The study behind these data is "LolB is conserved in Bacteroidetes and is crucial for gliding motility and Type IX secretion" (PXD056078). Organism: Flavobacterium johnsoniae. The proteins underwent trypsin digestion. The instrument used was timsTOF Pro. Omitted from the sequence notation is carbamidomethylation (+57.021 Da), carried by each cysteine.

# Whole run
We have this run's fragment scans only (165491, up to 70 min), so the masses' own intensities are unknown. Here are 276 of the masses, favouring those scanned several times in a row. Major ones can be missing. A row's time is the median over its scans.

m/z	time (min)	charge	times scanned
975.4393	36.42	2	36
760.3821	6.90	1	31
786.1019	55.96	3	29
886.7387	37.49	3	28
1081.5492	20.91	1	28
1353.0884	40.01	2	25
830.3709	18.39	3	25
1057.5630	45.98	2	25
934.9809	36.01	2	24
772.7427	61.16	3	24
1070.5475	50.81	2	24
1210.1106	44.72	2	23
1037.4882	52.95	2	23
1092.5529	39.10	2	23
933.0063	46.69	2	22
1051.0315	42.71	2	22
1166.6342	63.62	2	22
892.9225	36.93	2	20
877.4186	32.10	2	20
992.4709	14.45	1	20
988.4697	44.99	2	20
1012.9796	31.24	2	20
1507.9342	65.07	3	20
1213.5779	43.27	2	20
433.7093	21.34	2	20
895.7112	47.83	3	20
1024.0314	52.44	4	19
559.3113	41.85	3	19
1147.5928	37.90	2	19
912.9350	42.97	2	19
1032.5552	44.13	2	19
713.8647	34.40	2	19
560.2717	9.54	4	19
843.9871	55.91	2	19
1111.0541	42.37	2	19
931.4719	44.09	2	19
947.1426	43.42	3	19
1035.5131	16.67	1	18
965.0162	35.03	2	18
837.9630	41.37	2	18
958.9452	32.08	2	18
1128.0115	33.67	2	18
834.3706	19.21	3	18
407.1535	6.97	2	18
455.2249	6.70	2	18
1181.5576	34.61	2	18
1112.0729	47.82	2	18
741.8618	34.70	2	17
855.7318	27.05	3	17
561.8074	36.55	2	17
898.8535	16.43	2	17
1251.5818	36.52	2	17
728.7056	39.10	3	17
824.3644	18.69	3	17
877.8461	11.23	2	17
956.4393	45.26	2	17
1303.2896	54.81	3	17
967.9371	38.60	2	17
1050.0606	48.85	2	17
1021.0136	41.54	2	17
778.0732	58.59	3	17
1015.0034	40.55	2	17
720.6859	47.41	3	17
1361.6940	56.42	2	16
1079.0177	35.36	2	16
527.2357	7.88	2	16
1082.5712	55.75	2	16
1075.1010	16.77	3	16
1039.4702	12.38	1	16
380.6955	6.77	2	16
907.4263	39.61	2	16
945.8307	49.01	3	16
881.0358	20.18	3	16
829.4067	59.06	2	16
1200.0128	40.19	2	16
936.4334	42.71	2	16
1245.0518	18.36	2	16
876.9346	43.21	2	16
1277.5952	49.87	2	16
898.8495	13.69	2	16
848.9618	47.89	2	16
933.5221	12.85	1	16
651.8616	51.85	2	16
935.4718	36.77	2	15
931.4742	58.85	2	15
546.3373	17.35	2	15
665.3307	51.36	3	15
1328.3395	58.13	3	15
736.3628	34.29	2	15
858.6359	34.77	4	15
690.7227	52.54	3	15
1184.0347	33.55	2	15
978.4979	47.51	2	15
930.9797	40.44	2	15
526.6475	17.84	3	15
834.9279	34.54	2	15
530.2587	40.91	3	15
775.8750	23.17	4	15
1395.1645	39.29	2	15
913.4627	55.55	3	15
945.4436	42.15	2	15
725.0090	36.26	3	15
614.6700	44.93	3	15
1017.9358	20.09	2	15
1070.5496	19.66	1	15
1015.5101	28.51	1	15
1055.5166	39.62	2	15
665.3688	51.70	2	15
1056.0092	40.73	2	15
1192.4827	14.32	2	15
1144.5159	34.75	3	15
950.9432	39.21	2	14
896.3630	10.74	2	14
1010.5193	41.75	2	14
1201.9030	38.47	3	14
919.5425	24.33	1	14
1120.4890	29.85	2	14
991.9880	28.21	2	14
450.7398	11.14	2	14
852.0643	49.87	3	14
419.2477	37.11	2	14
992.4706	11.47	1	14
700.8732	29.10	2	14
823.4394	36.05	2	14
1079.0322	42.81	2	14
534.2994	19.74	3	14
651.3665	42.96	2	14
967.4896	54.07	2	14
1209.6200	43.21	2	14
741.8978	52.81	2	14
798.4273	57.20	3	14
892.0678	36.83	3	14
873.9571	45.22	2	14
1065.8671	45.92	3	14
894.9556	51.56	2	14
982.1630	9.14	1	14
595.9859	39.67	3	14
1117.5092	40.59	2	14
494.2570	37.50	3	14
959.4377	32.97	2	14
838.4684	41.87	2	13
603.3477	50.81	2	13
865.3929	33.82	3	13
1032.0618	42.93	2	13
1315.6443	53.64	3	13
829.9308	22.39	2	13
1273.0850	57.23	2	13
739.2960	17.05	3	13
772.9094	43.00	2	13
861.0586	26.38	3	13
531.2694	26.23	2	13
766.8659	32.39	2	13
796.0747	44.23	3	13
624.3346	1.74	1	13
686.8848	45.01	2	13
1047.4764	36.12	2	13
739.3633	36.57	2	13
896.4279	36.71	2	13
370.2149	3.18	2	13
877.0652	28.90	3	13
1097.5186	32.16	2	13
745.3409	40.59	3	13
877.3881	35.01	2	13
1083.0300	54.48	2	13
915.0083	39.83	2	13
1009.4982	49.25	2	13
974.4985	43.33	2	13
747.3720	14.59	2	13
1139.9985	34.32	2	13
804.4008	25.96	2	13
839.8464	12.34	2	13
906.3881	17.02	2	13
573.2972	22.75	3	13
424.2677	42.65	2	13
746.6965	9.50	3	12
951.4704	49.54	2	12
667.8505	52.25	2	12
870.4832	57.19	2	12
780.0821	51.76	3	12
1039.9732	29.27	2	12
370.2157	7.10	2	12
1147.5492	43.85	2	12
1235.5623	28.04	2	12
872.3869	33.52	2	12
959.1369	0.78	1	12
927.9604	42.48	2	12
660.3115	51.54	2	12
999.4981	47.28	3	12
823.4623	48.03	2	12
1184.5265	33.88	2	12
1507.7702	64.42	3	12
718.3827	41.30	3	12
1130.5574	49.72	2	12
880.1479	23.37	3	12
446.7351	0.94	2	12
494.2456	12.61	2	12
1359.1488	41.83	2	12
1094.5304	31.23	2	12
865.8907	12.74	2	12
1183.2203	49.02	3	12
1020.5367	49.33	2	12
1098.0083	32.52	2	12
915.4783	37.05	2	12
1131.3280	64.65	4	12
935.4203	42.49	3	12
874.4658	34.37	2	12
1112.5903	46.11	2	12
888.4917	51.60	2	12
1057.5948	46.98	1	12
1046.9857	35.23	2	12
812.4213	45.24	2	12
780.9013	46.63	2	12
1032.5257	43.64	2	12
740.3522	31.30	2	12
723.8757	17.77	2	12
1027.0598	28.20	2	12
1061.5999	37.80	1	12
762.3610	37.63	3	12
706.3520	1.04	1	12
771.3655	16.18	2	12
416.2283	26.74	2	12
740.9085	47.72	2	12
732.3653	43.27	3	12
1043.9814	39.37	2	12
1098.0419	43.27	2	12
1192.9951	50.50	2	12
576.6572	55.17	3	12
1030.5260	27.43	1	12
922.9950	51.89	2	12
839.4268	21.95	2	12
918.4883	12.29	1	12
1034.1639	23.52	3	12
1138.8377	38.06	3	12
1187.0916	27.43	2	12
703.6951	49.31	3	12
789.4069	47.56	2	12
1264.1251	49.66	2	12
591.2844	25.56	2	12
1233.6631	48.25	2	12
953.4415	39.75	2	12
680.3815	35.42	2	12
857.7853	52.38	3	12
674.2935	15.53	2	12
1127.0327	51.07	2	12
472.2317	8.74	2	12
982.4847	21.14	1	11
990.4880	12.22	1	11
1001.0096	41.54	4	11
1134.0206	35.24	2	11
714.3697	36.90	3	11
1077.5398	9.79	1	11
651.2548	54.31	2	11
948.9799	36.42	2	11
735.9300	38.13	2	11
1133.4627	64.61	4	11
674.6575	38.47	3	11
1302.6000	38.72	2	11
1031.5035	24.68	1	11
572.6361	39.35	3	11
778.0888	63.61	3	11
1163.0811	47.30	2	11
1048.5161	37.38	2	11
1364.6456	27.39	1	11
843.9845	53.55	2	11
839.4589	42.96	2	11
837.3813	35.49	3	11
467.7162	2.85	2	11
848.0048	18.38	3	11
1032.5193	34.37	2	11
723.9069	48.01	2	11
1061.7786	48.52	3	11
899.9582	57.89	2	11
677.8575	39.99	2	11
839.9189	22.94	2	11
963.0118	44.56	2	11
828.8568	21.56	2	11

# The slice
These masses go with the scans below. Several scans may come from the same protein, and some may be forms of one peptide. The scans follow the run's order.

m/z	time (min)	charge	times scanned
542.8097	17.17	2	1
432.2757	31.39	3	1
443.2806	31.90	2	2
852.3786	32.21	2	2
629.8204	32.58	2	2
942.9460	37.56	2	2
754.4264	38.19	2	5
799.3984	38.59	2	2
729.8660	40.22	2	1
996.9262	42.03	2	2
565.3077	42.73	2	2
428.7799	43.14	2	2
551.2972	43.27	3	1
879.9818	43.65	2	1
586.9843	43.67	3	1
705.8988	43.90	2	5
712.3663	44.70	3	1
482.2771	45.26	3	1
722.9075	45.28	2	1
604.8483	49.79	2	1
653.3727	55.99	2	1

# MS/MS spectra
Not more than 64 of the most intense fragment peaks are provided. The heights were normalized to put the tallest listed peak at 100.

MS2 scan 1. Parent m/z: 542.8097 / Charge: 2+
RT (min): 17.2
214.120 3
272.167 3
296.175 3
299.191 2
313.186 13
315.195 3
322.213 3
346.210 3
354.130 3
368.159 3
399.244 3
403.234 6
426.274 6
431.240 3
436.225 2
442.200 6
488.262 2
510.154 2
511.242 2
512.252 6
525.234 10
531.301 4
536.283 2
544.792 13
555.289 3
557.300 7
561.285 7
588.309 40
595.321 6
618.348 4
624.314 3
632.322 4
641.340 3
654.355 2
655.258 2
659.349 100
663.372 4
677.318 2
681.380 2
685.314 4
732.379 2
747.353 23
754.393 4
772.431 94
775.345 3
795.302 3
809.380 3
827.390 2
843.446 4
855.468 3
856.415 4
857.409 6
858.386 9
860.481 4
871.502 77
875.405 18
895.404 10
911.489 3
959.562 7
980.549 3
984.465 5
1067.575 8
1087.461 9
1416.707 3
Candidate sequences: {"NVVLAGQGGAAK": "99%"}
Assignments:
214.120 3 <b2>
272.167 3 <?>
296.175 3 <?>
299.191 2 <?>
313.186 13 <b3>
315.195 3 <?>
322.213 3 <?>
346.210 3 <y4>
354.130 3 <?>
368.159 3 <?>
399.244 3 <?>
403.234 6 <y5>
426.274 6 <b4>
431.240 3 <?>
436.225 2 <?>
442.200 6 <?>
488.262 2 <?>
510.154 2 <?>
511.242 2 <?>
512.252 6 <?>
525.234 10 <?>
531.301 4 <?>
536.283 2 <?>
544.792 13 <?>
555.289 3 <?>
557.300 7 <?>
561.285 7 <?>
588.309 40 <y7>
595.321 6 <?>
618.348 4 <?>
624.314 3 <?>
632.322 4 <?>
641.340 3 <?>
654.355 2 <?>
655.258 2 <?>
659.349 100 <y8>
663.372 4 <?>
677.318 2 <?>
681.380 2 <?>
685.314 4 <?>
732.379 2 <?>
747.353 23 <?>
754.393 4 <?>
772.431 94 <y9>
775.345 3 <?>
795.302 3 <?>
809.380 3 <?>
827.390 2 <?>
843.446 4 <?>
855.468 3 <?>
856.415 4 <?>
857.409 6 <?>
858.386 9 <?>
860.481 4 <?>
871.502 77 <y10>
875.405 18 <?>
895.404 10 <?>
911.489 3 <?>
959.562 7 <?>
980.549 3 <?>
984.465 5 <?>
1067.575 8 <?>
1087.461 9 <?>
1416.707 3 <?>

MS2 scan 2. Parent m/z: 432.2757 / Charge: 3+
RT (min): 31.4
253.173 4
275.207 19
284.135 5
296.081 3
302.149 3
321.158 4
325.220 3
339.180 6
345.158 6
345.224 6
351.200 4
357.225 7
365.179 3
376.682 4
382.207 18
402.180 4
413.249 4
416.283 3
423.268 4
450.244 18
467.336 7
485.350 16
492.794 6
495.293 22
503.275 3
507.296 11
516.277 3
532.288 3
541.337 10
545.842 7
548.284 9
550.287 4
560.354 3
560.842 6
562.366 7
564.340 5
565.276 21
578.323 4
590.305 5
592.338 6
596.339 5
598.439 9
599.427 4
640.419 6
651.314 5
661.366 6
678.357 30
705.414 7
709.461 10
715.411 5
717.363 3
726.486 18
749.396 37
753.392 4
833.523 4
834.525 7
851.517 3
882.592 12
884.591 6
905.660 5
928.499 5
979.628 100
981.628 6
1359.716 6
Candidate sequences: {"ITTPGVQLPIKK": "99%"}
Assignments:
253.173 4 <?>
275.207 19 <y2>
284.135 5 <?>
296.081 3 <?>
302.149 3 <?>
321.158 4 <?>
325.220 3 <?>
339.180 6 <?>
345.158 6 <?>
345.224 6 <?>
351.200 4 <?>
357.225 7 <?>
365.179 3 <?>
376.682 4 <?>
382.207 18 <?>
402.180 4 <?>
413.249 4 <?>
416.283 3 <?>
423.268 4 <?>
450.244 18 <?>
467.336 7 <y4-H2O>
485.350 16 <y4>
492.794 6 <?>
495.293 22 <internal PGVQL>
503.275 3 <?>
507.296 11 <?>
516.277 3 <?>
532.288 3 <?>
541.337 10 <?>
545.842 7 <?>
548.284 9 <?>
550.287 4 <?>
560.354 3 <?>
560.842 6 <?>
562.366 7 <?>
564.340 5 <?>
565.276 21 <?>
578.323 4 <?>
590.305 5 <?>
592.338 6 <?>
596.339 5 <?>
598.439 9 <y5>
599.427 4 <?>
640.419 6 <?>
651.314 5 <?>
661.366 6 <?>
678.357 30 <?>
705.414 7 <?>
709.461 10 <y6-NH3>
715.411 5 <?>
717.363 3 <?>
726.486 18 <y6>
749.396 37 <?>
753.392 4 <?>
833.523 4 <?>
834.525 7 <?>
851.517 3 <?>
882.592 12 <y8>
884.591 6 <?>
905.660 5 <?>
928.499 5 <?>
979.628 100 <y9>
981.628 6 <?>
1359.716 6 <?>

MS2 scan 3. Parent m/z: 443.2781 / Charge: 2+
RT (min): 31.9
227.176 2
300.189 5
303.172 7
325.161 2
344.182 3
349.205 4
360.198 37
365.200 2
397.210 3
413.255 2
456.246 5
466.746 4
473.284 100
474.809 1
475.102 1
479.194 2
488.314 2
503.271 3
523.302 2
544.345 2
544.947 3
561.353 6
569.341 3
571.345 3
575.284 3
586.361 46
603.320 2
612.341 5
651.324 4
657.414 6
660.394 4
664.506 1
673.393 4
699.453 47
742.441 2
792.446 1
Candidate sequences: {"SVLIIGAGR": "99%"}
Assignments:
227.176 2 <internal LI>
300.189 5 <b3>
303.172 7 <y3>
325.161 2 <?>
344.182 3 <?>
349.205 4 <?>
360.198 37 <y4>
365.200 2 <?>
397.210 3 <?>
413.255 2 <?>
456.246 5 <y5-NH3>
466.746 4 <?>
473.284 100 <y5>
474.809 1 <?>
475.102 1 <?>
479.194 2 <?>
488.314 2 <?>
503.271 3 <?>
523.302 2 <?>
544.345 2 <?>
544.947 3 <?>
561.353 6 <?>
569.341 3 <y6-NH3>
571.345 3 <?>
575.284 3 <?>
586.361 46 <y6>
603.320 2 <?>
612.341 5 <?>
651.324 4 <?>
657.414 6 <?>
660.394 4 <?>
664.506 1 <?>
673.393 4 <?>
699.453 47 <y7>
742.441 2 <?>
792.446 1 <?>

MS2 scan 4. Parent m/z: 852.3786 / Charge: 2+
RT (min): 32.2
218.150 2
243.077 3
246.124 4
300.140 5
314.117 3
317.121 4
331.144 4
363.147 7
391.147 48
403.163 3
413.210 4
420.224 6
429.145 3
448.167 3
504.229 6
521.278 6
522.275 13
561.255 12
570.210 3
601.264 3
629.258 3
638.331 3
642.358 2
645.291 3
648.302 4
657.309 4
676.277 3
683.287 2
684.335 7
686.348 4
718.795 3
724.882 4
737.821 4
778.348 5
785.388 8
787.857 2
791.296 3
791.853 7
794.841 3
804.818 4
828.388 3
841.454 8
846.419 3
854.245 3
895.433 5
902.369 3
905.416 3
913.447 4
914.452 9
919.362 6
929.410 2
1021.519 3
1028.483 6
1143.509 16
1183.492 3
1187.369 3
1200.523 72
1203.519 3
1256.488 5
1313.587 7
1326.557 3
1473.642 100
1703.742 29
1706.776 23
Candidate sequences: {"MVCIGDDQTYTAMAK": "99%"}
Assignments:
218.150 2 <y2>
243.077 3 <?>
246.124 4 <?>
300.140 5 <?>
314.117 3 <?>
317.121 4 <?>
331.144 4 <internal CIG>
363.147 7 <a3>
391.147 48 <b3>
403.163 3 <?>
413.210 4 <?>
420.224 6 <y4>
429.145 3 <?>
448.167 3 <?>
504.229 6 <b4>
521.278 6 <y5>
522.275 13 <?>
561.255 12 <b5>
570.210 3 <?>
601.264 3 <?>
629.258 3 <?>
638.331 3 <?>
642.358 2 <?>
645.291 3 <?>
648.302 4 <y12-H2O(2+)>
657.309 4 <y12(2+)>
676.277 3 <b6>
683.287 2 <?>
684.335 7 <y6>
686.348 4 <?>
718.795 3 <?>
724.882 4 <?>
737.821 4 <?>
778.348 5 <y14-NH3(2+)>
785.388 8 <y7>
787.857 2 <?>
791.296 3 <b7>
791.853 7 <?>
794.841 3 <?>
804.818 4 <?>
828.388 3 <?>
841.454 8 <?>
846.419 3 <?>
854.245 3 <?>
895.433 5 <y8-H2O>
902.369 3 <?>
905.416 3 <?>
913.447 4 <y8>
914.452 9 <?>
919.362 6 <b8>
929.410 2 <?>
1021.519 3 <?>
1028.483 6 <y9>
1143.509 16 <y10>
1183.492 3 <b10>
1187.369 3 <?>
1200.523 72 <y11>
1203.519 3 <?>
1256.488 5 <?>
1313.587 7 <y12>
1326.557 3 <?>
1473.642 100 <y13>
1703.742 29 <parent>
1706.776 23 <?>

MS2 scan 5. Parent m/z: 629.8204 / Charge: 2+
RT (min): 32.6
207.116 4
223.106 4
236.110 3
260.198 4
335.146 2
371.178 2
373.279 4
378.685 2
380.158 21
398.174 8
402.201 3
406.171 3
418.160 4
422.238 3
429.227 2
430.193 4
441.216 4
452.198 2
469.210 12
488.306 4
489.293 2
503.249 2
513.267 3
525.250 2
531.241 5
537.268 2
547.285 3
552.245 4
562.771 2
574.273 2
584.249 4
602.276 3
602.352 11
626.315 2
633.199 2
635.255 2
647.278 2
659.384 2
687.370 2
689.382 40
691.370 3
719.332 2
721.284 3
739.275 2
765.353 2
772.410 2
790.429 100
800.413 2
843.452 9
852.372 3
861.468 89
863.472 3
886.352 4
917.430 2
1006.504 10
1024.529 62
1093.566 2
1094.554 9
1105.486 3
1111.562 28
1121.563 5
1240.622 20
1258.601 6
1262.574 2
Candidate sequences: {"FSYATSNDILK": "99%"}
Assignments:
207.116 4 <a2>
223.106 4 <?>
236.110 3 <?>
260.198 4 <y2>
335.146 2 <?>
371.178 2 <?>
373.279 4 <y3>
378.685 2 <?>
380.158 21 <b3-H2O>
398.174 8 <b3>
402.201 3 <?>
406.171 3 <?>
418.160 4 <?>
422.238 3 <y8-H2O(2+)>
429.227 2 <?>
430.193 4 <internal SNDI>
441.216 4 <a4>
452.198 2 <?>
469.210 12 <b4>
488.306 4 <y4>
489.293 2 <?>
503.249 2 <?>
513.267 3 <?>
525.250 2 <?>
531.241 5 <?>
537.268 2 <?>
547.285 3 <y10-H2O(2+)>
552.245 4 <b5-H2O>
562.771 2 <?>
574.273 2 <?>
584.249 4 <?>
602.276 3 <?>
602.352 11 <y5>
626.315 2 <?>
633.199 2 <?>
635.255 2 <?>
647.278 2 <?>
659.384 2 <?>
687.370 2 <?>
689.382 40 <y6>
691.370 3 <?>
719.332 2 <?>
721.284 3 <?>
739.275 2 <?>
765.353 2 <?>
772.410 2 <y7-H2O>
790.429 100 <y7>
800.413 2 <?>
843.452 9 <y8-H2O>
852.372 3 <?>
861.468 89 <y8>
863.472 3 <?>
886.352 4 <b8>
917.430 2 <?>
1006.504 10 <y9-H2O>
1024.529 62 <y9>
1093.566 2 <y10-H2O>
1094.554 9 <y10-NH3>
1105.486 3 <?>
1111.562 28 <y10>
1121.563 5 <?>
1240.622 20 <?>
1258.601 6 <?>
1262.574 2 <?>

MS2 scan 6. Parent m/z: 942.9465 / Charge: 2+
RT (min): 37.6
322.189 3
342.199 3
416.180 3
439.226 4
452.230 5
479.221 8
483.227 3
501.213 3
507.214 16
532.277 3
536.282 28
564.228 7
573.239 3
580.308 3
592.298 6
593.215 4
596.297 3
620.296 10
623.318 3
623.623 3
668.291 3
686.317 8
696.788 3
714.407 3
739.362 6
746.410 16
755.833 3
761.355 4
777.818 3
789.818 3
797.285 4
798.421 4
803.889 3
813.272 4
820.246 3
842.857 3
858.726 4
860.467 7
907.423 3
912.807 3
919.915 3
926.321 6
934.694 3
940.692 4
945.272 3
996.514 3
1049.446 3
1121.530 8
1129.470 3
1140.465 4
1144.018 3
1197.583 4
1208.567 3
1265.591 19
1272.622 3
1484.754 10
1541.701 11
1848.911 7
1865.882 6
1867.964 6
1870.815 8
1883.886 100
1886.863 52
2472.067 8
Candidate sequences: {"LDDYIGSTCNPLPYTR": "99%"}
Assignments:
322.189 3 <?>
342.199 3 <?>
416.180 3 <?>
439.226 4 <y3>
452.230 5 <?>
479.221 8 <?>
483.227 3 <?>
501.213 3 <?>
507.214 16 <b4>
532.277 3 <?>
536.282 28 <y4>
564.228 7 <?>
573.239 3 <?>
580.308 3 <?>
592.298 6 <a5>
593.215 4 <?>
596.297 3 <?>
620.296 10 <b5>
623.318 3 <?>
623.623 3 <?>
668.291 3 <?>
686.317 8 <?>
696.788 3 <?>
714.407 3 <?>
739.362 6 <?>
746.410 16 <y6>
755.833 3 <?>
761.355 4 <?>
777.818 3 <?>
789.818 3 <?>
797.285 4 <?>
798.421 4 <?>
803.889 3 <?>
813.272 4 <?>
820.246 3 <?>
842.857 3 <?>
858.726 4 <?>
860.467 7 <y7>
907.423 3 <?>
912.807 3 <?>
919.915 3 <?>
926.321 6 <?>
934.694 3 <?>
940.692 4 <?>
945.272 3 <?>
996.514 3 <?>
1049.446 3 <?>
1121.530 8 <y9>
1129.470 3 <?>
1140.465 4 <?>
1144.018 3 <?>
1197.583 4 <?>
1208.567 3 <y10>
1265.591 19 <y11>
1272.622 3 <?>
1484.754 10 <?>
1541.701 11 <?>
1848.911 7 <?>
1865.882 6 <?>
1867.964 6 <?>
1870.815 8 <?>
1883.886 100 <?>
1886.863 52 <?>
2472.067 8 <?>

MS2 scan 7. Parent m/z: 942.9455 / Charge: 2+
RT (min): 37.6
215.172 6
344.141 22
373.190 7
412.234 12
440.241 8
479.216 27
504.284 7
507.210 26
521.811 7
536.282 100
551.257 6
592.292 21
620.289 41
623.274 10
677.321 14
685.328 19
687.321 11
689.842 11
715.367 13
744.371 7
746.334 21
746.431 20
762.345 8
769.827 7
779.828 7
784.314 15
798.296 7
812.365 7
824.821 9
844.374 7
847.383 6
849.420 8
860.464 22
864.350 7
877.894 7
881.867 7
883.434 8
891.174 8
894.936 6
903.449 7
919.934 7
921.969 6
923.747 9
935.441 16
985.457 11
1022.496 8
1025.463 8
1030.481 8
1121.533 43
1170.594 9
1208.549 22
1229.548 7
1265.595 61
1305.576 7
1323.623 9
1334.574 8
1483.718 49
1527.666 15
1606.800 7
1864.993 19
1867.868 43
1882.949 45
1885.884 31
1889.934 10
Same precursor as scan 6 and at about the same time. The peaks in common include that scan's b4, b5, y4, y7, y9, y10 and y11.
Candidate sequences: {"LDDYIGSTCNPLPYTR": "99%"}
Assignments:
215.172 6 <?>
344.141 22 <b3>
373.190 7 <?>
412.234 12 <?>
440.241 8 <?>
479.216 27 <a4>
504.284 7 <?>
507.210 26 <b4>
521.811 7 <?>
536.282 100 <y4>
551.257 6 <?>
592.292 21 <?>
620.289 41 <b5>
623.274 10 <?>
677.321 14 <b6>
685.328 19 <?>
687.321 11 <?>
689.842 11 <y12(2+)>
715.367 13 <?>
744.371 7 <?>
746.334 21 <b7-H2O>
746.431 20 <y6>
762.345 8 <?>
769.827 7 <?>
779.828 7 <?>
784.314 15 <?>
798.296 7 <?>
812.365 7 <?>
824.821 9 <?>
844.374 7 <?>
847.383 6 <b8-H2O>
849.420 8 <?>
860.464 22 <y7>
864.350 7 <?>
877.894 7 <y15-NH3(2+)>
881.867 7 <?>
883.434 8 <?>
891.174 8 <?>
894.936 6 <?>
903.449 7 <?>
919.934 7 <?>
921.969 6 <?>
923.747 9 <?>
935.441 16 <?>
985.457 11 <?>
1022.496 8 <?>
1025.463 8 <?>
1030.481 8 <?>
1121.533 43 <y9>
1170.594 9 <?>
1208.549 22 <y10>
1229.548 7 <?>
1265.595 61 <y11>
1305.576 7 <?>
1323.623 9 <?>
1334.574 8 <?>
1483.718 49 <?>
1527.666 15 <?>
1606.800 7 <?>
1864.993 19 <?>
1867.868 43 <?>
1882.949 45 <?>
1885.884 31 <?>
1889.934 10 <?>

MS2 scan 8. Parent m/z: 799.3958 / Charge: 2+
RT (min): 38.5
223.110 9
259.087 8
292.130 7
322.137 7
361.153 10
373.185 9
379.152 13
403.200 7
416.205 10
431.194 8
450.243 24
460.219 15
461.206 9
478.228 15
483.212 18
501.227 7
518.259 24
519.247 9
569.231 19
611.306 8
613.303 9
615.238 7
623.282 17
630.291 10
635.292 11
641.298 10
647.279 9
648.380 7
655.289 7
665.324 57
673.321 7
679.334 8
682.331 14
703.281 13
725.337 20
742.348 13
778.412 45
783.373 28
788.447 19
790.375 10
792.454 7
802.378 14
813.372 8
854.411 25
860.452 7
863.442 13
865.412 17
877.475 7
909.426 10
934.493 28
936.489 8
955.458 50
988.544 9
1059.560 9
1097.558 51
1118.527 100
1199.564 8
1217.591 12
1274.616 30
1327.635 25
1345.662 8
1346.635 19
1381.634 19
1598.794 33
Candidate sequences: {"ELEEYGVIFNEQK": "99%"}
Assignments:
223.110 9 <?>
259.087 8 <?>
292.130 7 <?>
322.137 7 <?>
361.153 10 <?>
373.185 9 <?>
379.152 13 <?>
403.200 7 <?>
416.205 10 <?>
431.194 8 <?>
450.243 24 <?>
460.219 15 <?>
461.206 9 <?>
478.228 15 <?>
483.212 18 <b4-H2O>
501.227 7 <b4>
518.259 24 <y4>
519.247 9 <?>
569.231 19 <?>
611.306 8 <?>
613.303 9 <?>
615.238 7 <?>
623.282 17 <?>
630.291 10 <?>
635.292 11 <?>
641.298 10 <?>
647.279 9 <?>
648.380 7 <?>
655.289 7 <?>
665.324 57 <y5>
673.321 7 <?>
679.334 8 <?>
682.331 14 <?>
703.281 13 <b6-H2O>
725.337 20 <?>
742.348 13 <?>
778.412 45 <y6>
783.373 28 <?>
788.447 19 <?>
790.375 10 <parent-H2O(2+)>
792.454 7 <?>
802.378 14 <?>
813.372 8 <?>
854.411 25 <?>
860.452 7 <y7-NH3>
863.442 13 <?>
865.412 17 <?>
877.475 7 <y7>
909.426 10 <?>
934.493 28 <y8>
936.489 8 <?>
955.458 50 <?>
988.544 9 <?>
1059.560 9 <?>
1097.558 51 <y9>
1118.527 100 <?>
1199.564 8 <?>
1217.591 12 <?>
1274.616 30 <?>
1327.635 25 <?>
1345.662 8 <?>
1346.635 19 <?>
1381.634 19 <?>
1598.794 33 <?>
Apparently also in the isolation window: SYAGVYTATIDFCK, 2+, precursor 798.38. Ions: b3 322.137, b5 478.228, y6 783.373, b8 813.372, y7 854.411, y8 955.458, y10 1217.591

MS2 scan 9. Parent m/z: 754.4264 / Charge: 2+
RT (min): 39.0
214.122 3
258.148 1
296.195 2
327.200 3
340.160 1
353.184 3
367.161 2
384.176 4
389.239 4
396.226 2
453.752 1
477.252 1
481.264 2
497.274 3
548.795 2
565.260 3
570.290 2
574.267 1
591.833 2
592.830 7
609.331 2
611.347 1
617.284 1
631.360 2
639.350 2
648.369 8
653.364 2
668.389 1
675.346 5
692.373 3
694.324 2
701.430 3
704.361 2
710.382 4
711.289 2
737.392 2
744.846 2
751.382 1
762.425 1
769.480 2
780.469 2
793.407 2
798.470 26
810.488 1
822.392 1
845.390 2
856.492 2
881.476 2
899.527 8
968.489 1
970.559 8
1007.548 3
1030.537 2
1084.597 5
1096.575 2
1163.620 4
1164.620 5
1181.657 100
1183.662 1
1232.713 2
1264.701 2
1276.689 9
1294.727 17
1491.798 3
Candidate sequences: {"VNLPNATPAQILEK": "99%"}
Assignments:
214.122 3 <b2>
258.148 1 <y2-H2O>
296.195 2 <?>
327.200 3 <b3>
340.160 1 <?>
353.184 3 <?>
367.161 2 <?>
384.176 4 <?>
389.239 4 <y3>
396.226 2 <internal LPNA>
453.752 1 <?>
477.252 1 <?>
481.264 2 <?>
497.274 3 <?>
548.795 2 <?>
565.260 3 <?>
570.290 2 <?>
574.267 1 <?>
591.833 2 <?>
592.830 7 <?>
609.331 2 <b6>
611.347 1 <?>
617.284 1 <?>
631.360 2 <?>
639.350 2 <y12-NH3(2+)>
648.369 8 <?>
653.364 2 <?>
668.389 1 <?>
675.346 5 <?>
692.373 3 <b7-H2O>
694.324 2 <?>
701.430 3 <y6>
704.361 2 <?>
710.382 4 <b7>
711.289 2 <?>
737.392 2 <?>
744.846 2 <?>
751.382 1 <?>
762.425 1 <?>
769.480 2 <?>
780.469 2 <y7-H2O>
793.407 2 <?>
798.470 26 <y7>
810.488 1 <?>
822.392 1 <?>
845.390 2 <?>
856.492 2 <?>
881.476 2 <?>
899.527 8 <y8>
968.489 1 <?>
970.559 8 <y9>
1007.548 3 <?>
1030.537 2 <?>
1084.597 5 <y10>
1096.575 2 <?>
1163.620 4 <y11-H2O>
1164.620 5 <y11-NH3>
1181.657 100 <y11>
1183.662 1 <?>
1232.713 2 <b12>
1264.701 2 <?>
1276.689 9 <?>
1294.727 17 <y12>
1491.798 3 <?>

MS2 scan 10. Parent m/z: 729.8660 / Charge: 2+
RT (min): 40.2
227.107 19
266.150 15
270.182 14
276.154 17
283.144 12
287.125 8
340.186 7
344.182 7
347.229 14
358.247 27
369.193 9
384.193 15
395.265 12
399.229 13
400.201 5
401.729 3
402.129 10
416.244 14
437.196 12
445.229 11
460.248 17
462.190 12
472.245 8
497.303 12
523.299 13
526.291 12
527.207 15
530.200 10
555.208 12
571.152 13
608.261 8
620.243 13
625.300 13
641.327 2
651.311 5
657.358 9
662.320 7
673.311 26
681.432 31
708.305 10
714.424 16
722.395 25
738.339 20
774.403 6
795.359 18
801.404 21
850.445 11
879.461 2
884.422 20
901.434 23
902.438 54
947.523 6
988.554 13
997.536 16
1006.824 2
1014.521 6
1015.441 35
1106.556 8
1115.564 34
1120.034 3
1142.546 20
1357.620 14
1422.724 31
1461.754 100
Candidate sequences: {"LTETLEDFYTVK": "90%"}
Assignments:
227.107 19 <?>
266.150 15 <?>
270.182 14 <?>
276.154 17 <?>
283.144 12 <?>
287.125 8 <?>
340.186 7 <?>
344.182 7 <b3>
347.229 14 <y3>
358.247 27 <?>
369.193 9 <?>
384.193 15 <?>
395.265 12 <?>
399.229 13 <?>
400.201 5 <?>
401.729 3 <?>
402.129 10 <?>
416.244 14 <?>
437.196 12 <?>
445.229 11 <b4>
460.248 17 <?>
462.190 12 <?>
472.245 8 <?>
497.303 12 <?>
523.299 13 <?>
526.291 12 <?>
527.207 15 <?>
530.200 10 <?>
555.208 12 <?>
571.152 13 <?>
608.261 8 <?>
620.243 13 <?>
625.300 13 <?>
641.327 2 <?>
651.311 5 <?>
657.358 9 <y5>
662.320 7 <?>
673.311 26 <?>
681.432 31 <?>
708.305 10 <?>
714.424 16 <?>
722.395 25 <?>
738.339 20 <?>
774.403 6 <?>
795.359 18 <?>
801.404 21 <?>
850.445 11 <?>
879.461 2 <?>
884.422 20 <?>
901.434 23 <y7>
902.438 54 <?>
947.523 6 <?>
988.554 13 <?>
997.536 16 <?>
1006.824 2 <?>
1014.521 6 <y8>
1015.441 35 <?>
1106.556 8 <?>
1115.564 34 <y9>
1120.034 3 <?>
1142.546 20 <?>
1357.620 14 <?>
1422.724 31 <?>
1461.754 100 <?>

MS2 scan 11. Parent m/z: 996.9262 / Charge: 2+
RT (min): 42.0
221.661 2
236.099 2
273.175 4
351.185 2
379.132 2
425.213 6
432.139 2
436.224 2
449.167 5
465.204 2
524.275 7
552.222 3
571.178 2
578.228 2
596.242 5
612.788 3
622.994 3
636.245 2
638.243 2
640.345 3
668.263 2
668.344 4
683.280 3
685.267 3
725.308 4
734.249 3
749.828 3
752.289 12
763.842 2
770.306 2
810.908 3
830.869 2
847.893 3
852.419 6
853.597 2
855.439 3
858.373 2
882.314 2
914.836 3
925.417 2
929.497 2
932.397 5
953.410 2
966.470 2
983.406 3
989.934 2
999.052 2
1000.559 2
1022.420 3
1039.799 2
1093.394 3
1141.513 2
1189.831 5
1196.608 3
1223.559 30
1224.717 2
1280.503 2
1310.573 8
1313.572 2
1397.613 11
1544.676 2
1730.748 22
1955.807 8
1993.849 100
Candidate sequences: {"MMWFSSPCNPSGSVYSR": "99%"}
Assignments:
221.661 2 <?>
236.099 2 <?>
273.175 4 <?>
351.185 2 <?>
379.132 2 <?>
425.213 6 <y3>
432.139 2 <?>
436.224 2 <?>
449.167 5 <b3>
465.204 2 <?>
524.275 7 <y4>
552.222 3 <?>
571.178 2 <?>
578.228 2 <b4-H2O>
596.242 5 <b4>
612.788 3 <?>
622.994 3 <?>
636.245 2 <?>
638.243 2 <?>
640.345 3 <?>
668.263 2 <?>
668.344 4 <y6>
683.280 3 <b5>
685.267 3 <?>
725.308 4 <?>
734.249 3 <?>
749.828 3 <?>
752.289 12 <b6-H2O>
763.842 2 <y14-H2O(2+)>
770.306 2 <b6>
810.908 3 <?>
830.869 2 <?>
847.893 3 <?>
852.419 6 <y8>
853.597 2 <?>
855.439 3 <?>
858.373 2 <?>
882.314 2 <?>
914.836 3 <?>
925.417 2 <?>
929.497 2 <?>
932.397 5 <?>
953.410 2 <?>
966.470 2 <y9>
983.406 3 <?>
989.934 2 <?>
999.052 2 <?>
1000.559 2 <?>
1022.420 3 <?>
1039.799 2 <?>
1093.394 3 <?>
1141.513 2 <?>
1189.831 5 <?>
1196.608 3 <?>
1223.559 30 <y11>
1224.717 2 <?>
1280.503 2 <?>
1310.573 8 <y12>
1313.572 2 <?>
1397.613 11 <y13>
1544.676 2 <y14>
1730.748 22 <y15>
1955.807 8 <?>
1993.849 100 <?>

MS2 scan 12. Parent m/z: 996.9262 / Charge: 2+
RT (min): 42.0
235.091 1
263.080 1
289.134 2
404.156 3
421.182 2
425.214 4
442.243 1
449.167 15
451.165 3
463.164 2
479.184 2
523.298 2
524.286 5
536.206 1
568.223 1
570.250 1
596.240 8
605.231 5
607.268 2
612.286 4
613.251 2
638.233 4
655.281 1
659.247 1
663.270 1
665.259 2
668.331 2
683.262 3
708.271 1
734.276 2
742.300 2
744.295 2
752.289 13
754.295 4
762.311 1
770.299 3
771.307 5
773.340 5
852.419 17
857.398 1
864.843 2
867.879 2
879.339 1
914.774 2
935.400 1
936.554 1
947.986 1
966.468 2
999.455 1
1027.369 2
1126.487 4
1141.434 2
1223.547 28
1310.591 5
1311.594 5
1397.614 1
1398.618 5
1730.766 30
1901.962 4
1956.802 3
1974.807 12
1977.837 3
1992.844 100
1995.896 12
The same precursor as scan 11 and at about the same time. The peaks in common include scan 11's y4, y6, y8, y9, y11, y12, y13 and y15.
Candidate sequences: {"MMWFSSPCNPSGSVYSR": "99%"}
Assignments:
235.091 1 <a2>
263.080 1 <?>
289.134 2 <?>
404.156 3 <?>
421.182 2 <?>
425.214 4 <y3>
442.243 1 <?>
449.167 15 <b3>
451.165 3 <?>
463.164 2 <?>
479.184 2 <?>
523.298 2 <?>
524.286 5 <y4>
536.206 1 <?>
568.223 1 <?>
570.250 1 <?>
596.240 8 <b4>
605.231 5 <?>
607.268 2 <?>
612.286 4 <y11(2+)>
613.251 2 <?>
638.233 4 <?>
655.281 1 <?>
659.247 1 <?>
663.270 1 <?>
665.259 2 <b5-H2O>
668.331 2 <y6>
683.262 3 <b5>
708.271 1 <?>
734.276 2 <?>
742.300 2 <a6>
744.295 2 <?>
752.289 13 <b6-H2O>
754.295 4 <?>
762.311 1 <?>
770.299 3 <b6>
771.307 5 <?>
773.340 5 <?>
852.419 17 <y8>
857.398 1 <?>
864.843 2 <?>
867.879 2 <?>
879.339 1 <?>
914.774 2 <?>
935.400 1 <?>
936.554 1 <?>
947.986 1 <?>
966.468 2 <y9>
999.455 1 <?>
1027.369 2 <b8>
1126.487 4 <y10>
1141.434 2 <b9>
1223.547 28 <y11>
1310.591 5 <y12>
1311.594 5 <y12 iso1>
1397.614 1 <y13>
1398.618 5 <?>
1730.766 30 <y15>
1901.962 4 <?>
1956.802 3 <?>
1974.807 12 <?>
1977.837 3 <?>
1992.844 100 <parent>
1995.896 12 <?>

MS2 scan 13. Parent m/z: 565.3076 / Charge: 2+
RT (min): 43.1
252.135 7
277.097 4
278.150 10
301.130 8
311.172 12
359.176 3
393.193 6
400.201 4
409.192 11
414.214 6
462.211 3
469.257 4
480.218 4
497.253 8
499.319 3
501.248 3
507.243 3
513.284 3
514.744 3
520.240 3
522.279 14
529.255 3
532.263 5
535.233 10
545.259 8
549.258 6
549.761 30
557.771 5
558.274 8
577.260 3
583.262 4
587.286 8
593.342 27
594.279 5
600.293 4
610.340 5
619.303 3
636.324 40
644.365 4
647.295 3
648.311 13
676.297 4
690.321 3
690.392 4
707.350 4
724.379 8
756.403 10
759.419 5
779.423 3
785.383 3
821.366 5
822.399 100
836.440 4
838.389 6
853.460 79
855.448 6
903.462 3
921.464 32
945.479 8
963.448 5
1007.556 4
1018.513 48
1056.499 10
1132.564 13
Candidate sequences: {"YIPYSALFR": "90%"}
Assignments:
252.135 7 <?>
277.097 4 <?>
278.150 10 <?>
301.130 8 <?>
311.172 12 <?>
359.176 3 <?>
393.193 6 <?>
400.201 4 <?>
409.192 11 <?>
414.214 6 <?>
462.211 3 <?>
469.257 4 <?>
480.218 4 <?>
497.253 8 <?>
499.319 3 <?>
501.248 3 <?>
507.243 3 <?>
513.284 3 <?>
514.744 3 <?>
520.240 3 <?>
522.279 14 <?>
529.255 3 <?>
532.263 5 <?>
535.233 10 <?>
545.259 8 <?>
549.258 6 <?>
549.761 30 <?>
557.771 5 <?>
558.274 8 <?>
577.260 3 <?>
583.262 4 <?>
587.286 8 <?>
593.342 27 <y5>
594.279 5 <?>
600.293 4 <?>
610.340 5 <?>
619.303 3 <?>
636.324 40 <?>
644.365 4 <?>
647.295 3 <?>
648.311 13 <?>
676.297 4 <?>
690.321 3 <?>
690.392 4 <?>
707.350 4 <?>
724.379 8 <?>
756.403 10 <y6>
759.419 5 <?>
779.423 3 <?>
785.383 3 <?>
821.366 5 <?>
822.399 100 <?>
836.440 4 <y7-NH3>
838.389 6 <?>
853.460 79 <y7>
855.448 6 <?>
903.462 3 <?>
921.464 32 <?>
945.479 8 <?>
963.448 5 <?>
1007.556 4 <?>
1018.513 48 <?>
1056.499 10 <?>
1132.564 13 <?>

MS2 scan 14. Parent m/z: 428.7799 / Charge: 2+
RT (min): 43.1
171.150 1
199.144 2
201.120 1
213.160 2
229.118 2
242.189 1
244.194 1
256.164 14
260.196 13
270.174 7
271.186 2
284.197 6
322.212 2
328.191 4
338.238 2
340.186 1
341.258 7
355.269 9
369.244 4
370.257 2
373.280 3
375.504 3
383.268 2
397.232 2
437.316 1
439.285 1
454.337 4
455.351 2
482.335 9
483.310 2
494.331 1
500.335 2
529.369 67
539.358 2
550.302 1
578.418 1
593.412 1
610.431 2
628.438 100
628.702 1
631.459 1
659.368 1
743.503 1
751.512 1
Candidate sequences: {"DLVVGLLK": "95%"}
Assignments:
171.150 1 <internal VV-CO>
199.144 2 <internal VV>
201.120 1 <a2>
213.160 2 <internal LV>
229.118 2 <b2>
242.189 1 <?>
244.194 1 <?>
256.164 14 <internal VVG>
260.196 13 <y2>
270.174 7 <?>
271.186 2 <?>
284.197 6 <internal GLL>
322.212 2 <?>
328.191 4 <?>
338.238 2 <?>
340.186 1 <?>
341.258 7 <?>
355.269 9 <y3-H2O>
369.244 4 <?>
370.257 2 <?>
373.280 3 <y3>
375.504 3 <?>
383.268 2 <?>
397.232 2 <?>
437.316 1 <?>
439.285 1 <?>
454.337 4 <?>
455.351 2 <?>
482.335 9 <?>
483.310 2 <?>
494.331 1 <?>
500.335 2 <?>
529.369 67 <y5>
539.358 2 <?>
550.302 1 <?>
578.418 1 <?>
593.412 1 <?>
610.431 2 <?>
628.438 100 <y6>
628.702 1 <?>
631.459 1 <?>
659.368 1 <?>
743.503 1 <?>
751.512 1 <?>

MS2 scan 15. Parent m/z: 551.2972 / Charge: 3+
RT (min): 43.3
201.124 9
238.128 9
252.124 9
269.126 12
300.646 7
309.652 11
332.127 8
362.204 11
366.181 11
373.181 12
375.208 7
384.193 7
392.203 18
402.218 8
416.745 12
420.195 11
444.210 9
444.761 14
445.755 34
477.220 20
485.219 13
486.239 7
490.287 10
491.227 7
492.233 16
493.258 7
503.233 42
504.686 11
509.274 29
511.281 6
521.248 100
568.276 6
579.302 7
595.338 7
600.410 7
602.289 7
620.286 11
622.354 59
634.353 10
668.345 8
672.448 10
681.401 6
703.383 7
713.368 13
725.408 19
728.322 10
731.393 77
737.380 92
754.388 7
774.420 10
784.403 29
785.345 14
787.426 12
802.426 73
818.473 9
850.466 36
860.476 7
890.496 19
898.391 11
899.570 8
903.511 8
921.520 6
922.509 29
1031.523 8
Candidate sequences: {"HPNATPIALDIFNTK": "99%"}
Assignments:
201.124 9 <?>
238.128 9 <?>
252.124 9 <b5-H2O(2+)>
269.126 12 <?>
300.646 7 <b6-H2O(2+)>
309.652 11 <b6(2+)>
332.127 8 <?>
362.204 11 <y3>
366.181 11 <?>
373.181 12 <?>
375.208 7 <?>
384.193 7 <?>
392.203 18 <a4>
402.218 8 <?>
416.745 12 <?>
420.195 11 <b4>
444.210 9 <?>
444.761 14 <?>
445.755 34 <?>
477.220 20 <?>
485.219 13 <?>
486.239 7 <?>
490.287 10 <?>
491.227 7 <?>
492.233 16 <?>
493.258 7 <?>
503.233 42 <b5-H2O>
504.686 11 <?>
509.274 29 <y4>
511.281 6 <?>
521.248 100 <b5>
568.276 6 <?>
579.302 7 <?>
595.338 7 <?>
600.410 7 <?>
602.289 7 <?>
620.286 11 <?>
622.354 59 <y5>
634.353 10 <?>
668.345 8 <?>
672.448 10 <?>
681.401 6 <?>
703.383 7 <?>
713.368 13 <b7-H2O>
725.408 19 <?>
728.322 10 <?>
731.393 77 <b7>
737.380 92 <y6>
754.388 7 <?>
774.420 10 <?>
784.403 29 <b8-H2O>
785.345 14 <?>
787.426 12 <?>
802.426 73 <b8>
818.473 9 <?>
850.466 36 <y7>
860.476 7 <?>
890.496 19 <?>
898.391 11 <?>
899.570 8 <?>
903.511 8 <y8-H2O>
921.520 6 <y8>
922.509 29 <?>
1031.523 8 <?>

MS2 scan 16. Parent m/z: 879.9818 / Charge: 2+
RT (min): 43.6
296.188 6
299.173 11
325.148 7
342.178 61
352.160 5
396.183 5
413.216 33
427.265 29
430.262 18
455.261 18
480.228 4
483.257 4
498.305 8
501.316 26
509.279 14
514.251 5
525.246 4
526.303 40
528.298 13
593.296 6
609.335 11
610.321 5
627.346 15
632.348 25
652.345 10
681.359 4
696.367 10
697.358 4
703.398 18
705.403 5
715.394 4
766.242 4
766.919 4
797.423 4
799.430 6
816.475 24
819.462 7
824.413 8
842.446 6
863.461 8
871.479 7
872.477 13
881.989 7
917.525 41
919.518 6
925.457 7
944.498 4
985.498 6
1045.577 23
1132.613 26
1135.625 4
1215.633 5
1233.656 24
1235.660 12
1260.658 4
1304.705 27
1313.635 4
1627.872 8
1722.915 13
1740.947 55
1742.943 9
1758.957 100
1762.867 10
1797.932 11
Candidate sequences: {"INNLATSQTLAMAALAR": "99%"}
Assignments:
296.188 6 <?>
299.173 11 <internal NLA>
325.148 7 <b3-NH3>
342.178 61 <b3>
352.160 5 <?>
396.183 5 <?>
413.216 33 <internal NNLA>
427.265 29 <a4>
430.262 18 <?>
455.261 18 <b4>
480.228 4 <?>
483.257 4 <?>
498.305 8 <a5>
501.316 26 <y5>
509.279 14 <b5-NH3>
514.251 5 <?>
525.246 4 <?>
526.303 40 <b5>
528.298 13 <?>
593.296 6 <?>
609.335 11 <b6-H2O>
610.321 5 <b6-NH3>
627.346 15 <b6>
632.348 25 <y6>
652.345 10 <?>
681.359 4 <?>
696.367 10 <b7-H2O>
697.358 4 <b7-NH3>
703.398 18 <y7>
705.403 5 <?>
715.394 4 <?>
766.242 4 <?>
766.919 4 <?>
797.423 4 <?>
799.430 6 <?>
816.475 24 <y8>
819.462 7 <?>
824.413 8 <b8-H2O>
842.446 6 <b8>
863.461 8 <?>
871.479 7 <parent-NH3(2+)>
872.477 13 <?>
881.989 7 <?>
917.525 41 <y9>
919.518 6 <?>
925.457 7 <b9-H2O>
944.498 4 <?>
985.498 6 <?>
1045.577 23 <y10>
1132.613 26 <y11>
1135.625 4 <?>
1215.633 5 <y12-H2O>
1233.656 24 <y12>
1235.660 12 <?>
1260.658 4 <?>
1304.705 27 <y13>
1313.635 4 <?>
1627.872 8 <y16-H2O>
1722.915 13 <?>
1740.947 55 <?>
1742.943 9 <?>
1758.957 100 <parent>
1762.867 10 <?>
1797.932 11 <?>

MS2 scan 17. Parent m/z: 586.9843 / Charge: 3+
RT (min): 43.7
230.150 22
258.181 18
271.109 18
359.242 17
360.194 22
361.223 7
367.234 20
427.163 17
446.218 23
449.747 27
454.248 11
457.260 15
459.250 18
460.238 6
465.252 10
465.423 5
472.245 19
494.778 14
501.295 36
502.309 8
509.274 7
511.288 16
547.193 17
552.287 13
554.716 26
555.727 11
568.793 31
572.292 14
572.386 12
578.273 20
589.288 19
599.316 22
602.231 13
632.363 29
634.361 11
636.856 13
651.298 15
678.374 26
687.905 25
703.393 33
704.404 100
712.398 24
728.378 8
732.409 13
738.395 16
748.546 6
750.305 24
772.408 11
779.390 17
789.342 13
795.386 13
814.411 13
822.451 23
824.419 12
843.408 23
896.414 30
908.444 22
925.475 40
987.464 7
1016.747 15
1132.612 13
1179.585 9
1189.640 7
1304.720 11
Same neutral mass as scan 16, in a different charge state and at about the same time. Shared peaks include that scan's y6, y7, y11 and y13.
Candidate sequences: {"INNLATSQTLAMAALAR": "90%"}
Assignments:
230.150 22 <?>
258.181 18 <?>
271.109 18 <?>
359.242 17 <y3>
360.194 22 <?>
361.223 7 <?>
367.234 20 <?>
427.163 17 <?>
446.218 23 <?>
449.747 27 <?>
454.248 11 <?>
457.260 15 <?>
459.250 18 <?>
460.238 6 <?>
465.252 10 <?>
465.423 5 <?>
472.245 19 <?>
494.778 14 <?>
501.295 36 <?>
502.309 8 <?>
509.274 7 <b5-NH3>
511.288 16 <?>
547.193 17 <?>
552.287 13 <?>
554.716 26 <?>
555.727 11 <?>
568.793 31 <?>
572.292 14 <?>
572.386 12 <?>
578.273 20 <?>
589.288 19 <?>
599.316 22 <?>
602.231 13 <?>
632.363 29 <y6>
634.361 11 <?>
636.856 13 <?>
651.298 15 <?>
678.374 26 <?>
687.905 25 <?>
703.393 33 <y7>
704.404 100 <?>
712.398 24 <?>
728.378 8 <?>
732.409 13 <?>
738.395 16 <?>
748.546 6 <?>
750.305 24 <?>
772.408 11 <?>
779.390 17 <?>
789.342 13 <?>
795.386 13 <?>
814.411 13 <?>
822.451 23 <?>
824.419 12 <b8-H2O>
843.408 23 <?>
896.414 30 <?>
908.444 22 <?>
925.475 40 <b9-H2O>
987.464 7 <?>
1016.747 15 <?>
1132.612 13 <y11>
1179.585 9 <?>
1189.640 7 <?>
1304.720 11 <y13>

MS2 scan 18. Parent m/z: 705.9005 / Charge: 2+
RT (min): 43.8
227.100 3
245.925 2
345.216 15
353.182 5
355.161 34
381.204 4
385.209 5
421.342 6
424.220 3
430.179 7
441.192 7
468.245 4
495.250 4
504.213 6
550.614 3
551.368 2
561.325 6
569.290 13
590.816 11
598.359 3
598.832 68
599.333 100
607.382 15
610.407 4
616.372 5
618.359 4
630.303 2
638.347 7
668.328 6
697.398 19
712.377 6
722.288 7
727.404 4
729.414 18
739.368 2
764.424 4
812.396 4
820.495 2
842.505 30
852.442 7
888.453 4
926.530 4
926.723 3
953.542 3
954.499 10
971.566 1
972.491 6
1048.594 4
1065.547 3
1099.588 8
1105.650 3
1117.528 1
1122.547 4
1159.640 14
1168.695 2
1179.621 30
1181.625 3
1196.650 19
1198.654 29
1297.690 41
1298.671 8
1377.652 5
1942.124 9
Candidate sequences: {"ITPEQLEAAITPK": "99%"}
Assignments:
227.100 3 <?>
245.925 2 <?>
345.216 15 <y3>
353.182 5 <?>
355.161 34 <internal PEQ>
381.204 4 <?>
385.209 5 <internal LEAA>
421.342 6 <?>
424.220 3 <?>
430.179 7 <?>
441.192 7 <?>
468.245 4 <internal PEQL>
495.250 4 <?>
504.213 6 <?>
550.614 3 <?>
551.368 2 <?>
561.325 6 <?>
569.290 13 <b5>
590.816 11 <?>
598.359 3 <?>
598.832 68 <y11(2+)>
599.333 100 <y11(2+) iso1>
607.382 15 <?>
610.407 4 <?>
616.372 5 <?>
618.359 4 <?>
630.303 2 <?>
638.347 7 <?>
668.328 6 <internal PEQLEA>
697.398 19 <?>
712.377 6 <y7-NH3>
722.288 7 <?>
727.404 4 <?>
729.414 18 <y7>
739.368 2 <?>
764.424 4 <?>
812.396 4 <?>
820.495 2 <?>
842.505 30 <y8>
852.442 7 <?>
888.453 4 <?>
926.530 4 <?>
926.723 3 <?>
953.542 3 <y9-NH3>
954.499 10 <?>
971.566 1 <?>
972.491 6 <?>
1048.594 4 <?>
1065.547 3 <?>
1099.588 8 <y10>
1105.650 3 <?>
1117.528 1 <?>
1122.547 4 <?>
1159.640 14 <?>
1168.695 2 <?>
1179.621 30 <y11-NH3>
1181.625 3 <?>
1196.650 19 <y11>
1198.654 29 <?>
1297.690 41 <y12>
1298.671 8 <?>
1377.652 5 <?>
1942.124 9 <?>

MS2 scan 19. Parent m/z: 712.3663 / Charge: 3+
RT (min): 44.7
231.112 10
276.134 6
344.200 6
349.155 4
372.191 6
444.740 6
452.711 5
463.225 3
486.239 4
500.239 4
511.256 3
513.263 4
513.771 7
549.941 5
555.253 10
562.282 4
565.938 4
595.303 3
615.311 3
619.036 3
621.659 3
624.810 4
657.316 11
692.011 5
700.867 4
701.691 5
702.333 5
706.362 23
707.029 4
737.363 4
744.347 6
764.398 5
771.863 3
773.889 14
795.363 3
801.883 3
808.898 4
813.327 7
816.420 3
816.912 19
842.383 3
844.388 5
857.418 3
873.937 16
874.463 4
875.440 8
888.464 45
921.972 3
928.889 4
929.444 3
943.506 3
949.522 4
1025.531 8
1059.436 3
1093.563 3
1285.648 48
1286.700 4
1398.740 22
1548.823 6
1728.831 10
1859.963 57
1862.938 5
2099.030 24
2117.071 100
Candidate sequences: {"QFINSFLPYHPTDSVEIK": "90%"}
Assignments:
231.112 10 <?>
276.134 6 <b2>
344.200 6 <?>
349.155 4 <internal NSF>
372.191 6 <b3-NH3>
444.740 6 <y8(2+)>
452.711 5 <?>
463.225 3 <?>
486.239 4 <b4-NH3>
500.239 4 <internal PTDSV>
511.256 3 <?>
513.263 4 <y9(2+)>
513.771 7 <?>
549.941 5 <?>
555.253 10 <?>
562.282 4 <?>
565.938 4 <?>
595.303 3 <?>
615.311 3 <b10-H2O(2+)>
619.036 3 <?>
621.659 3 <?>
624.810 4 <?>
657.316 11 <?>
692.011 5 <?>
700.867 4 <?>
701.691 5 <?>
702.333 5 <?>
706.362 23 <parent-H2O(3+)>
707.029 4 <?>
737.363 4 <b6>
744.347 6 <?>
764.398 5 <y13-H2O(2+)>
771.863 3 <b13-H2O(2+)>
773.889 14 <?>
795.363 3 <?>
801.883 3 <?>
808.898 4 <?>
813.327 7 <?>
816.420 3 <?>
816.912 19 <y14(2+)>
842.383 3 <?>
844.388 5 <?>
857.418 3 <?>
873.937 16 <b15(2+)>
874.463 4 <?>
875.440 8 <?>
888.464 45 <y8>
921.972 3 <y16-NH3(2+)>
928.889 4 <?>
929.444 3 <b16-H2O(2+)>
943.506 3 <?>
949.522 4 <?>
1025.531 8 <y9>
1059.436 3 <?>
1093.563 3 <?>
1285.648 48 <y11>
1286.700 4 <?>
1398.740 22 <y12>
1548.823 6 <?>
1728.831 10 <b15-H2O>
1859.963 57 <y16>
1862.938 5 <?>
2099.030 24 <?>
2117.071 100 <?>

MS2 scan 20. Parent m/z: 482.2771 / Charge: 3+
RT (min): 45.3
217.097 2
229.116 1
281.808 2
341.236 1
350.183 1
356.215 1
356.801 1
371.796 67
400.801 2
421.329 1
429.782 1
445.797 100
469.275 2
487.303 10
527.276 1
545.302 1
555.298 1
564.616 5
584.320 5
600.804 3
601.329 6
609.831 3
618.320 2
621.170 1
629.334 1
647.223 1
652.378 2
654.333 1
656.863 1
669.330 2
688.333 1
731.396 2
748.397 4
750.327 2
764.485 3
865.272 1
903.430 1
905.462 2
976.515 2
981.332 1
Candidate sequences: {"LLELDLFNPDKK": "90%"}
Assignments:
217.097 2 <?>
229.116 1 <?>
281.808 2 <?>
341.236 1 <?>
350.183 1 <?>
356.215 1 <b3>
356.801 1 <?>
371.796 67 <?>
400.801 2 <?>
421.329 1 <?>
429.782 1 <?>
445.797 100 <?>
469.275 2 <y4-H2O>
487.303 10 <?>
527.276 1 <?>
545.302 1 <y9(2+)>
555.298 1 <?>
564.616 5 <?>
584.320 5 <b5>
600.804 3 <?>
601.329 6 <y5>
609.831 3 <y10(2+)>
618.320 2 <?>
621.170 1 <?>
629.334 1 <?>
647.223 1 <?>
652.378 2 <?>
654.333 1 <?>
656.863 1 <?>
669.330 2 <?>
688.333 1 <?>
731.396 2 <?>
748.397 4 <y6>
750.327 2 <?>
764.485 3 <?>
865.272 1 <?>
903.430 1 <?>
905.462 2 <?>
976.515 2 <y8>
981.332 1 <?>

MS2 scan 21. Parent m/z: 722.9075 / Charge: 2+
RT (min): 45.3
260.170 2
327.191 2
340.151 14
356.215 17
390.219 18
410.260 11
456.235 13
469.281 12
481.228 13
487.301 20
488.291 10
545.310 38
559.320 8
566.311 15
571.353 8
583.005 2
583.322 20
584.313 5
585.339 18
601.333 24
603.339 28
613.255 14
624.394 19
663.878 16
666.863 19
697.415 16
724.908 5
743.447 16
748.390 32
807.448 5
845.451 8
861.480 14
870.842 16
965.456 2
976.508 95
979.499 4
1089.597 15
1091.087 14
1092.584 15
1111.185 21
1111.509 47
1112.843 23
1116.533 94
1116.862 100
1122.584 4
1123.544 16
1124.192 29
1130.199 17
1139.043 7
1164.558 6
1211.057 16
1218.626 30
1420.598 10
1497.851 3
Same neutral mass as scan 20, at another charge and at about the same time. The peaks in common include scan 20's b3, y5, y6, y8 and y9(2+).
Candidate sequences: {"LLELDLFNPDKK": "99%"}
Assignments:
260.170 2 <?>
327.191 2 <?>
340.151 14 <?>
356.215 17 <b3>
390.219 18 <?>
410.260 11 <?>
456.235 13 <?>
469.281 12 <y4-H2O>
481.228 13 <?>
487.301 20 <?>
488.291 10 <?>
545.310 38 <y9(2+)>
559.320 8 <?>
566.311 15 <b5-H2O>
571.353 8 <?>
583.005 2 <?>
583.322 20 <y5-H2O>
584.313 5 <y5-NH3>
585.339 18 <?>
601.333 24 <y5>
603.339 28 <?>
613.255 14 <?>
624.394 19 <?>
663.878 16 <?>
666.863 19 <?>
697.415 16 <b6>
724.908 5 <?>
743.447 16 <?>
748.390 32 <y6>
807.448 5 <?>
845.451 8 <?>
861.480 14 <y7>
870.842 16 <?>
965.456 2 <?>
976.508 95 <y8>
979.499 4 <?>
1089.597 15 <y9>
1091.087 14 <?>
1092.584 15 <?>
1111.185 21 <?>
1111.509 47 <?>
1112.843 23 <?>
1116.533 94 <?>
1116.862 100 <?>
1122.584 4 <?>
1123.544 16 <?>
1124.192 29 <?>
1130.199 17 <?>
1139.043 7 <?>
1164.558 6 <?>
1211.057 16 <?>
1218.626 30 <y10>
1420.598 10 <?>
1497.851 3 <?>

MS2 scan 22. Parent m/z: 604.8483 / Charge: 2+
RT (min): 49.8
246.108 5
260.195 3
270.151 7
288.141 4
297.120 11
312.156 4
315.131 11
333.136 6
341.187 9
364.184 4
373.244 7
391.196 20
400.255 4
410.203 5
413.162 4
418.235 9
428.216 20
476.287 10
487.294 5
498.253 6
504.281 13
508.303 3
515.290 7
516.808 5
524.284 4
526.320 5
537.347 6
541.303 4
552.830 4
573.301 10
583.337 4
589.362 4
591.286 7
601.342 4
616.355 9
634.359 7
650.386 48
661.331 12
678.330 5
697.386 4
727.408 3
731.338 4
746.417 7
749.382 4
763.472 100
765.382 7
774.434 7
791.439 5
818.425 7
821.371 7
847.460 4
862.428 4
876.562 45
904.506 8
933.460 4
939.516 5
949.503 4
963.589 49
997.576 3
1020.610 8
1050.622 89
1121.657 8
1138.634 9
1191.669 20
Candidate sequences: {"SASSLINYLLK": "99%"}
Assignments:
246.108 5 <b3>
260.195 3 <y2>
270.151 7 <?>
288.141 4 <?>
297.120 11 <?>
312.156 4 <?>
315.131 11 <b4-H2O>
333.136 6 <b4>
341.187 9 <?>
364.184 4 <?>
373.244 7 <?>
391.196 20 <internal INY>
400.255 4 <?>
410.203 5 <?>
413.162 4 <?>
418.235 9 <?>
428.216 20 <b5-H2O>
476.287 10 <?>
487.294 5 <?>
498.253 6 <?>
504.281 13 <internal LINY>
508.303 3 <?>
515.290 7 <?>
516.808 5 <y9-H2O(2+)>
524.284 4 <?>
526.320 5 <?>
537.347 6 <?>
541.303 4 <b6-H2O>
552.830 4 <?>
573.301 10 <?>
583.337 4 <?>
589.362 4 <?>
591.286 7 <?>
601.342 4 <?>
616.355 9 <?>
634.359 7 <?>
650.386 48 <y5>
661.331 12 <?>
678.330 5 <?>
697.386 4 <?>
727.408 3 <?>
731.338 4 <?>
746.417 7 <?>
749.382 4 <?>
763.472 100 <y6>
765.382 7 <?>
774.434 7 <?>
791.439 5 <?>
818.425 7 <?>
821.371 7 <?>
847.460 4 <?>
862.428 4 <?>
876.562 45 <y7>
904.506 8 <?>
933.460 4 <?>
939.516 5 <?>
949.503 4 <b9>
963.589 49 <y8>
997.576 3 <?>
1020.610 8 <?>
1050.622 89 <y9>
1121.657 8 <y10>
1138.634 9 <?>
1191.669 20 <?>

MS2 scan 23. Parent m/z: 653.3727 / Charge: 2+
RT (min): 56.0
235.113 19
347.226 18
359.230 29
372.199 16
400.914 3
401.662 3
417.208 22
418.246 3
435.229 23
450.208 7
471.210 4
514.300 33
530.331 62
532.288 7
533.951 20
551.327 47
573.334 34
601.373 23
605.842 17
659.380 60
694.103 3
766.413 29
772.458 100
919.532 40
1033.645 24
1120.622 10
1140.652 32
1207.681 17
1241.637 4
Candidate sequences: {"VSSLFLELLER": "90%"}
Assignments:
235.113 19 <?>
347.226 18 <?>
359.230 29 <?>
372.199 16 <?>
400.914 3 <?>
401.662 3 <?>
417.208 22 <?>
418.246 3 <?>
435.229 23 <?>
450.208 7 <?>
471.210 4 <?>
514.300 33 <?>
530.331 62 <y4>
532.288 7 <?>
533.951 20 <?>
551.327 47 <y9-H2O(2+)>
573.334 34 <?>
601.373 23 <?>
605.842 17 <?>
659.380 60 <y5>
694.103 3 <?>
766.413 29 <?>
772.458 100 <y6>
919.532 40 <y7>
1033.645 24 <?>
1120.622 10 <?>
1140.652 32 <?>
1207.681 17 <?>
1241.637 4 <?>

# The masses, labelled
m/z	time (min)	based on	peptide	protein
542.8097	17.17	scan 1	NVVLAGQGGAAK	Saccharopine dehydrogenase, NADP-dependent (A0A1M5GVA2)
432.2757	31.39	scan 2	ITTPGVQLPIKK	Saccharopine dehydrogenase, NADP-dependent (A0A1M5GVA2)
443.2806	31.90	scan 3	SVLIIGAGR	Saccharopine dehydrogenase, NADP-dependent (A0A1M5GVA2)
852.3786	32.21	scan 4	MVCIGDDQTYTAMAK	Saccharopine dehydrogenase, NADP-dependent (A0A1M5GVA2)
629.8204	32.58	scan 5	FSYATSNDILK	Aminotransferase (A5FJ40)
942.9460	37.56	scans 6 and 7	LDDYIGSTCNPLPYTR	Transcriptional regulator, AraC family (A0A1M5FQV7)
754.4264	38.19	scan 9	VNLPNATPAQILEK	Saccharopine dehydrogenase, NADP-dependent (A0A1M5GVA2)
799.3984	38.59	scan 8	ELEEYGVIFNEQK	Saccharopine dehydrogenase, NADP-dependent (A0A1M5GVA2)
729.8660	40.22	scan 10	LTETLEDFYTVK	Transcriptional regulator, AraC family (A0A1M5FQV7)
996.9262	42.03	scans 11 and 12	MMWFSSPCNPSGSVYSR	Aminotransferase (A5FJ40)
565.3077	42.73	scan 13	YIPYSALFR	Saccharopine dehydrogenase, NADP-dependent (A0A1M5GVA2)
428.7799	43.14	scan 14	DLVVGLLK	Aminotransferase (A5FJ40)
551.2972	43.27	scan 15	HPNATPIALDIFNTK	Saccharopine dehydrogenase, NADP-dependent (A0A1M5GVA2)
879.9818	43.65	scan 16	INNLATSQTLAMAALAR	Aminotransferase (A5FJ40)
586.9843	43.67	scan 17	INNLATSQTLAMAALAR	Aminotransferase (A5FJ40)
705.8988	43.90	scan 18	ITPEQLEAAITPK	Aminotransferase (A5FJ40)
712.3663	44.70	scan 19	QFINSFLPYHPTDSVEIK	Saccharopine dehydrogenase, NADP-dependent (A0A1M5GVA2)
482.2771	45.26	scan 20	LLELDLFNPDKK	Saccharopine dehydrogenase, NADP-dependent (A0A1M5GVA2)
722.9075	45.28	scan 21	LLELDLFNPDKK	Saccharopine dehydrogenase, NADP-dependent (A0A1M5GVA2)
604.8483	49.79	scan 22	SASSLINYLLK	Saccharopine dehydrogenase, NADP-dependent (A0A1M5GVA2)
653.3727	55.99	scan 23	VSSLFLELLER	Transcriptional regulator, AraC family (A0A1M5FQV7)

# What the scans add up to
- Scans 1, 2, 3, 4, 8, 9, 13, 15, 19, 20, 21 and 22: 11 peptides of Saccharopine dehydrogenase, NADP-dependent (SAMN05444388_101580, A0A1M5GVA2). These scans cover residues 3-22, 48-62, 180-191, 200-208, 283-300, 317-342, 379-393, 411-422 and 431-443 of its 454 residues.
- Scans 5, 11, 12, 14, 16, 17 and 18: 5 peptides of Aminotransferase (Fjoh_1747, A5FJ40). These scans cover residues 9-25, 153-165, 168-184, 302-309 and 374-384 of its 396 residues.
- Scans 6, 7, 10 and 23: 3 peptides of Transcriptional regulator, AraC family (SAMN05444388_10156, A0A1M5FQV7). These scans cover residues 3-14, 34-49 and 191-201 of its 302 residues.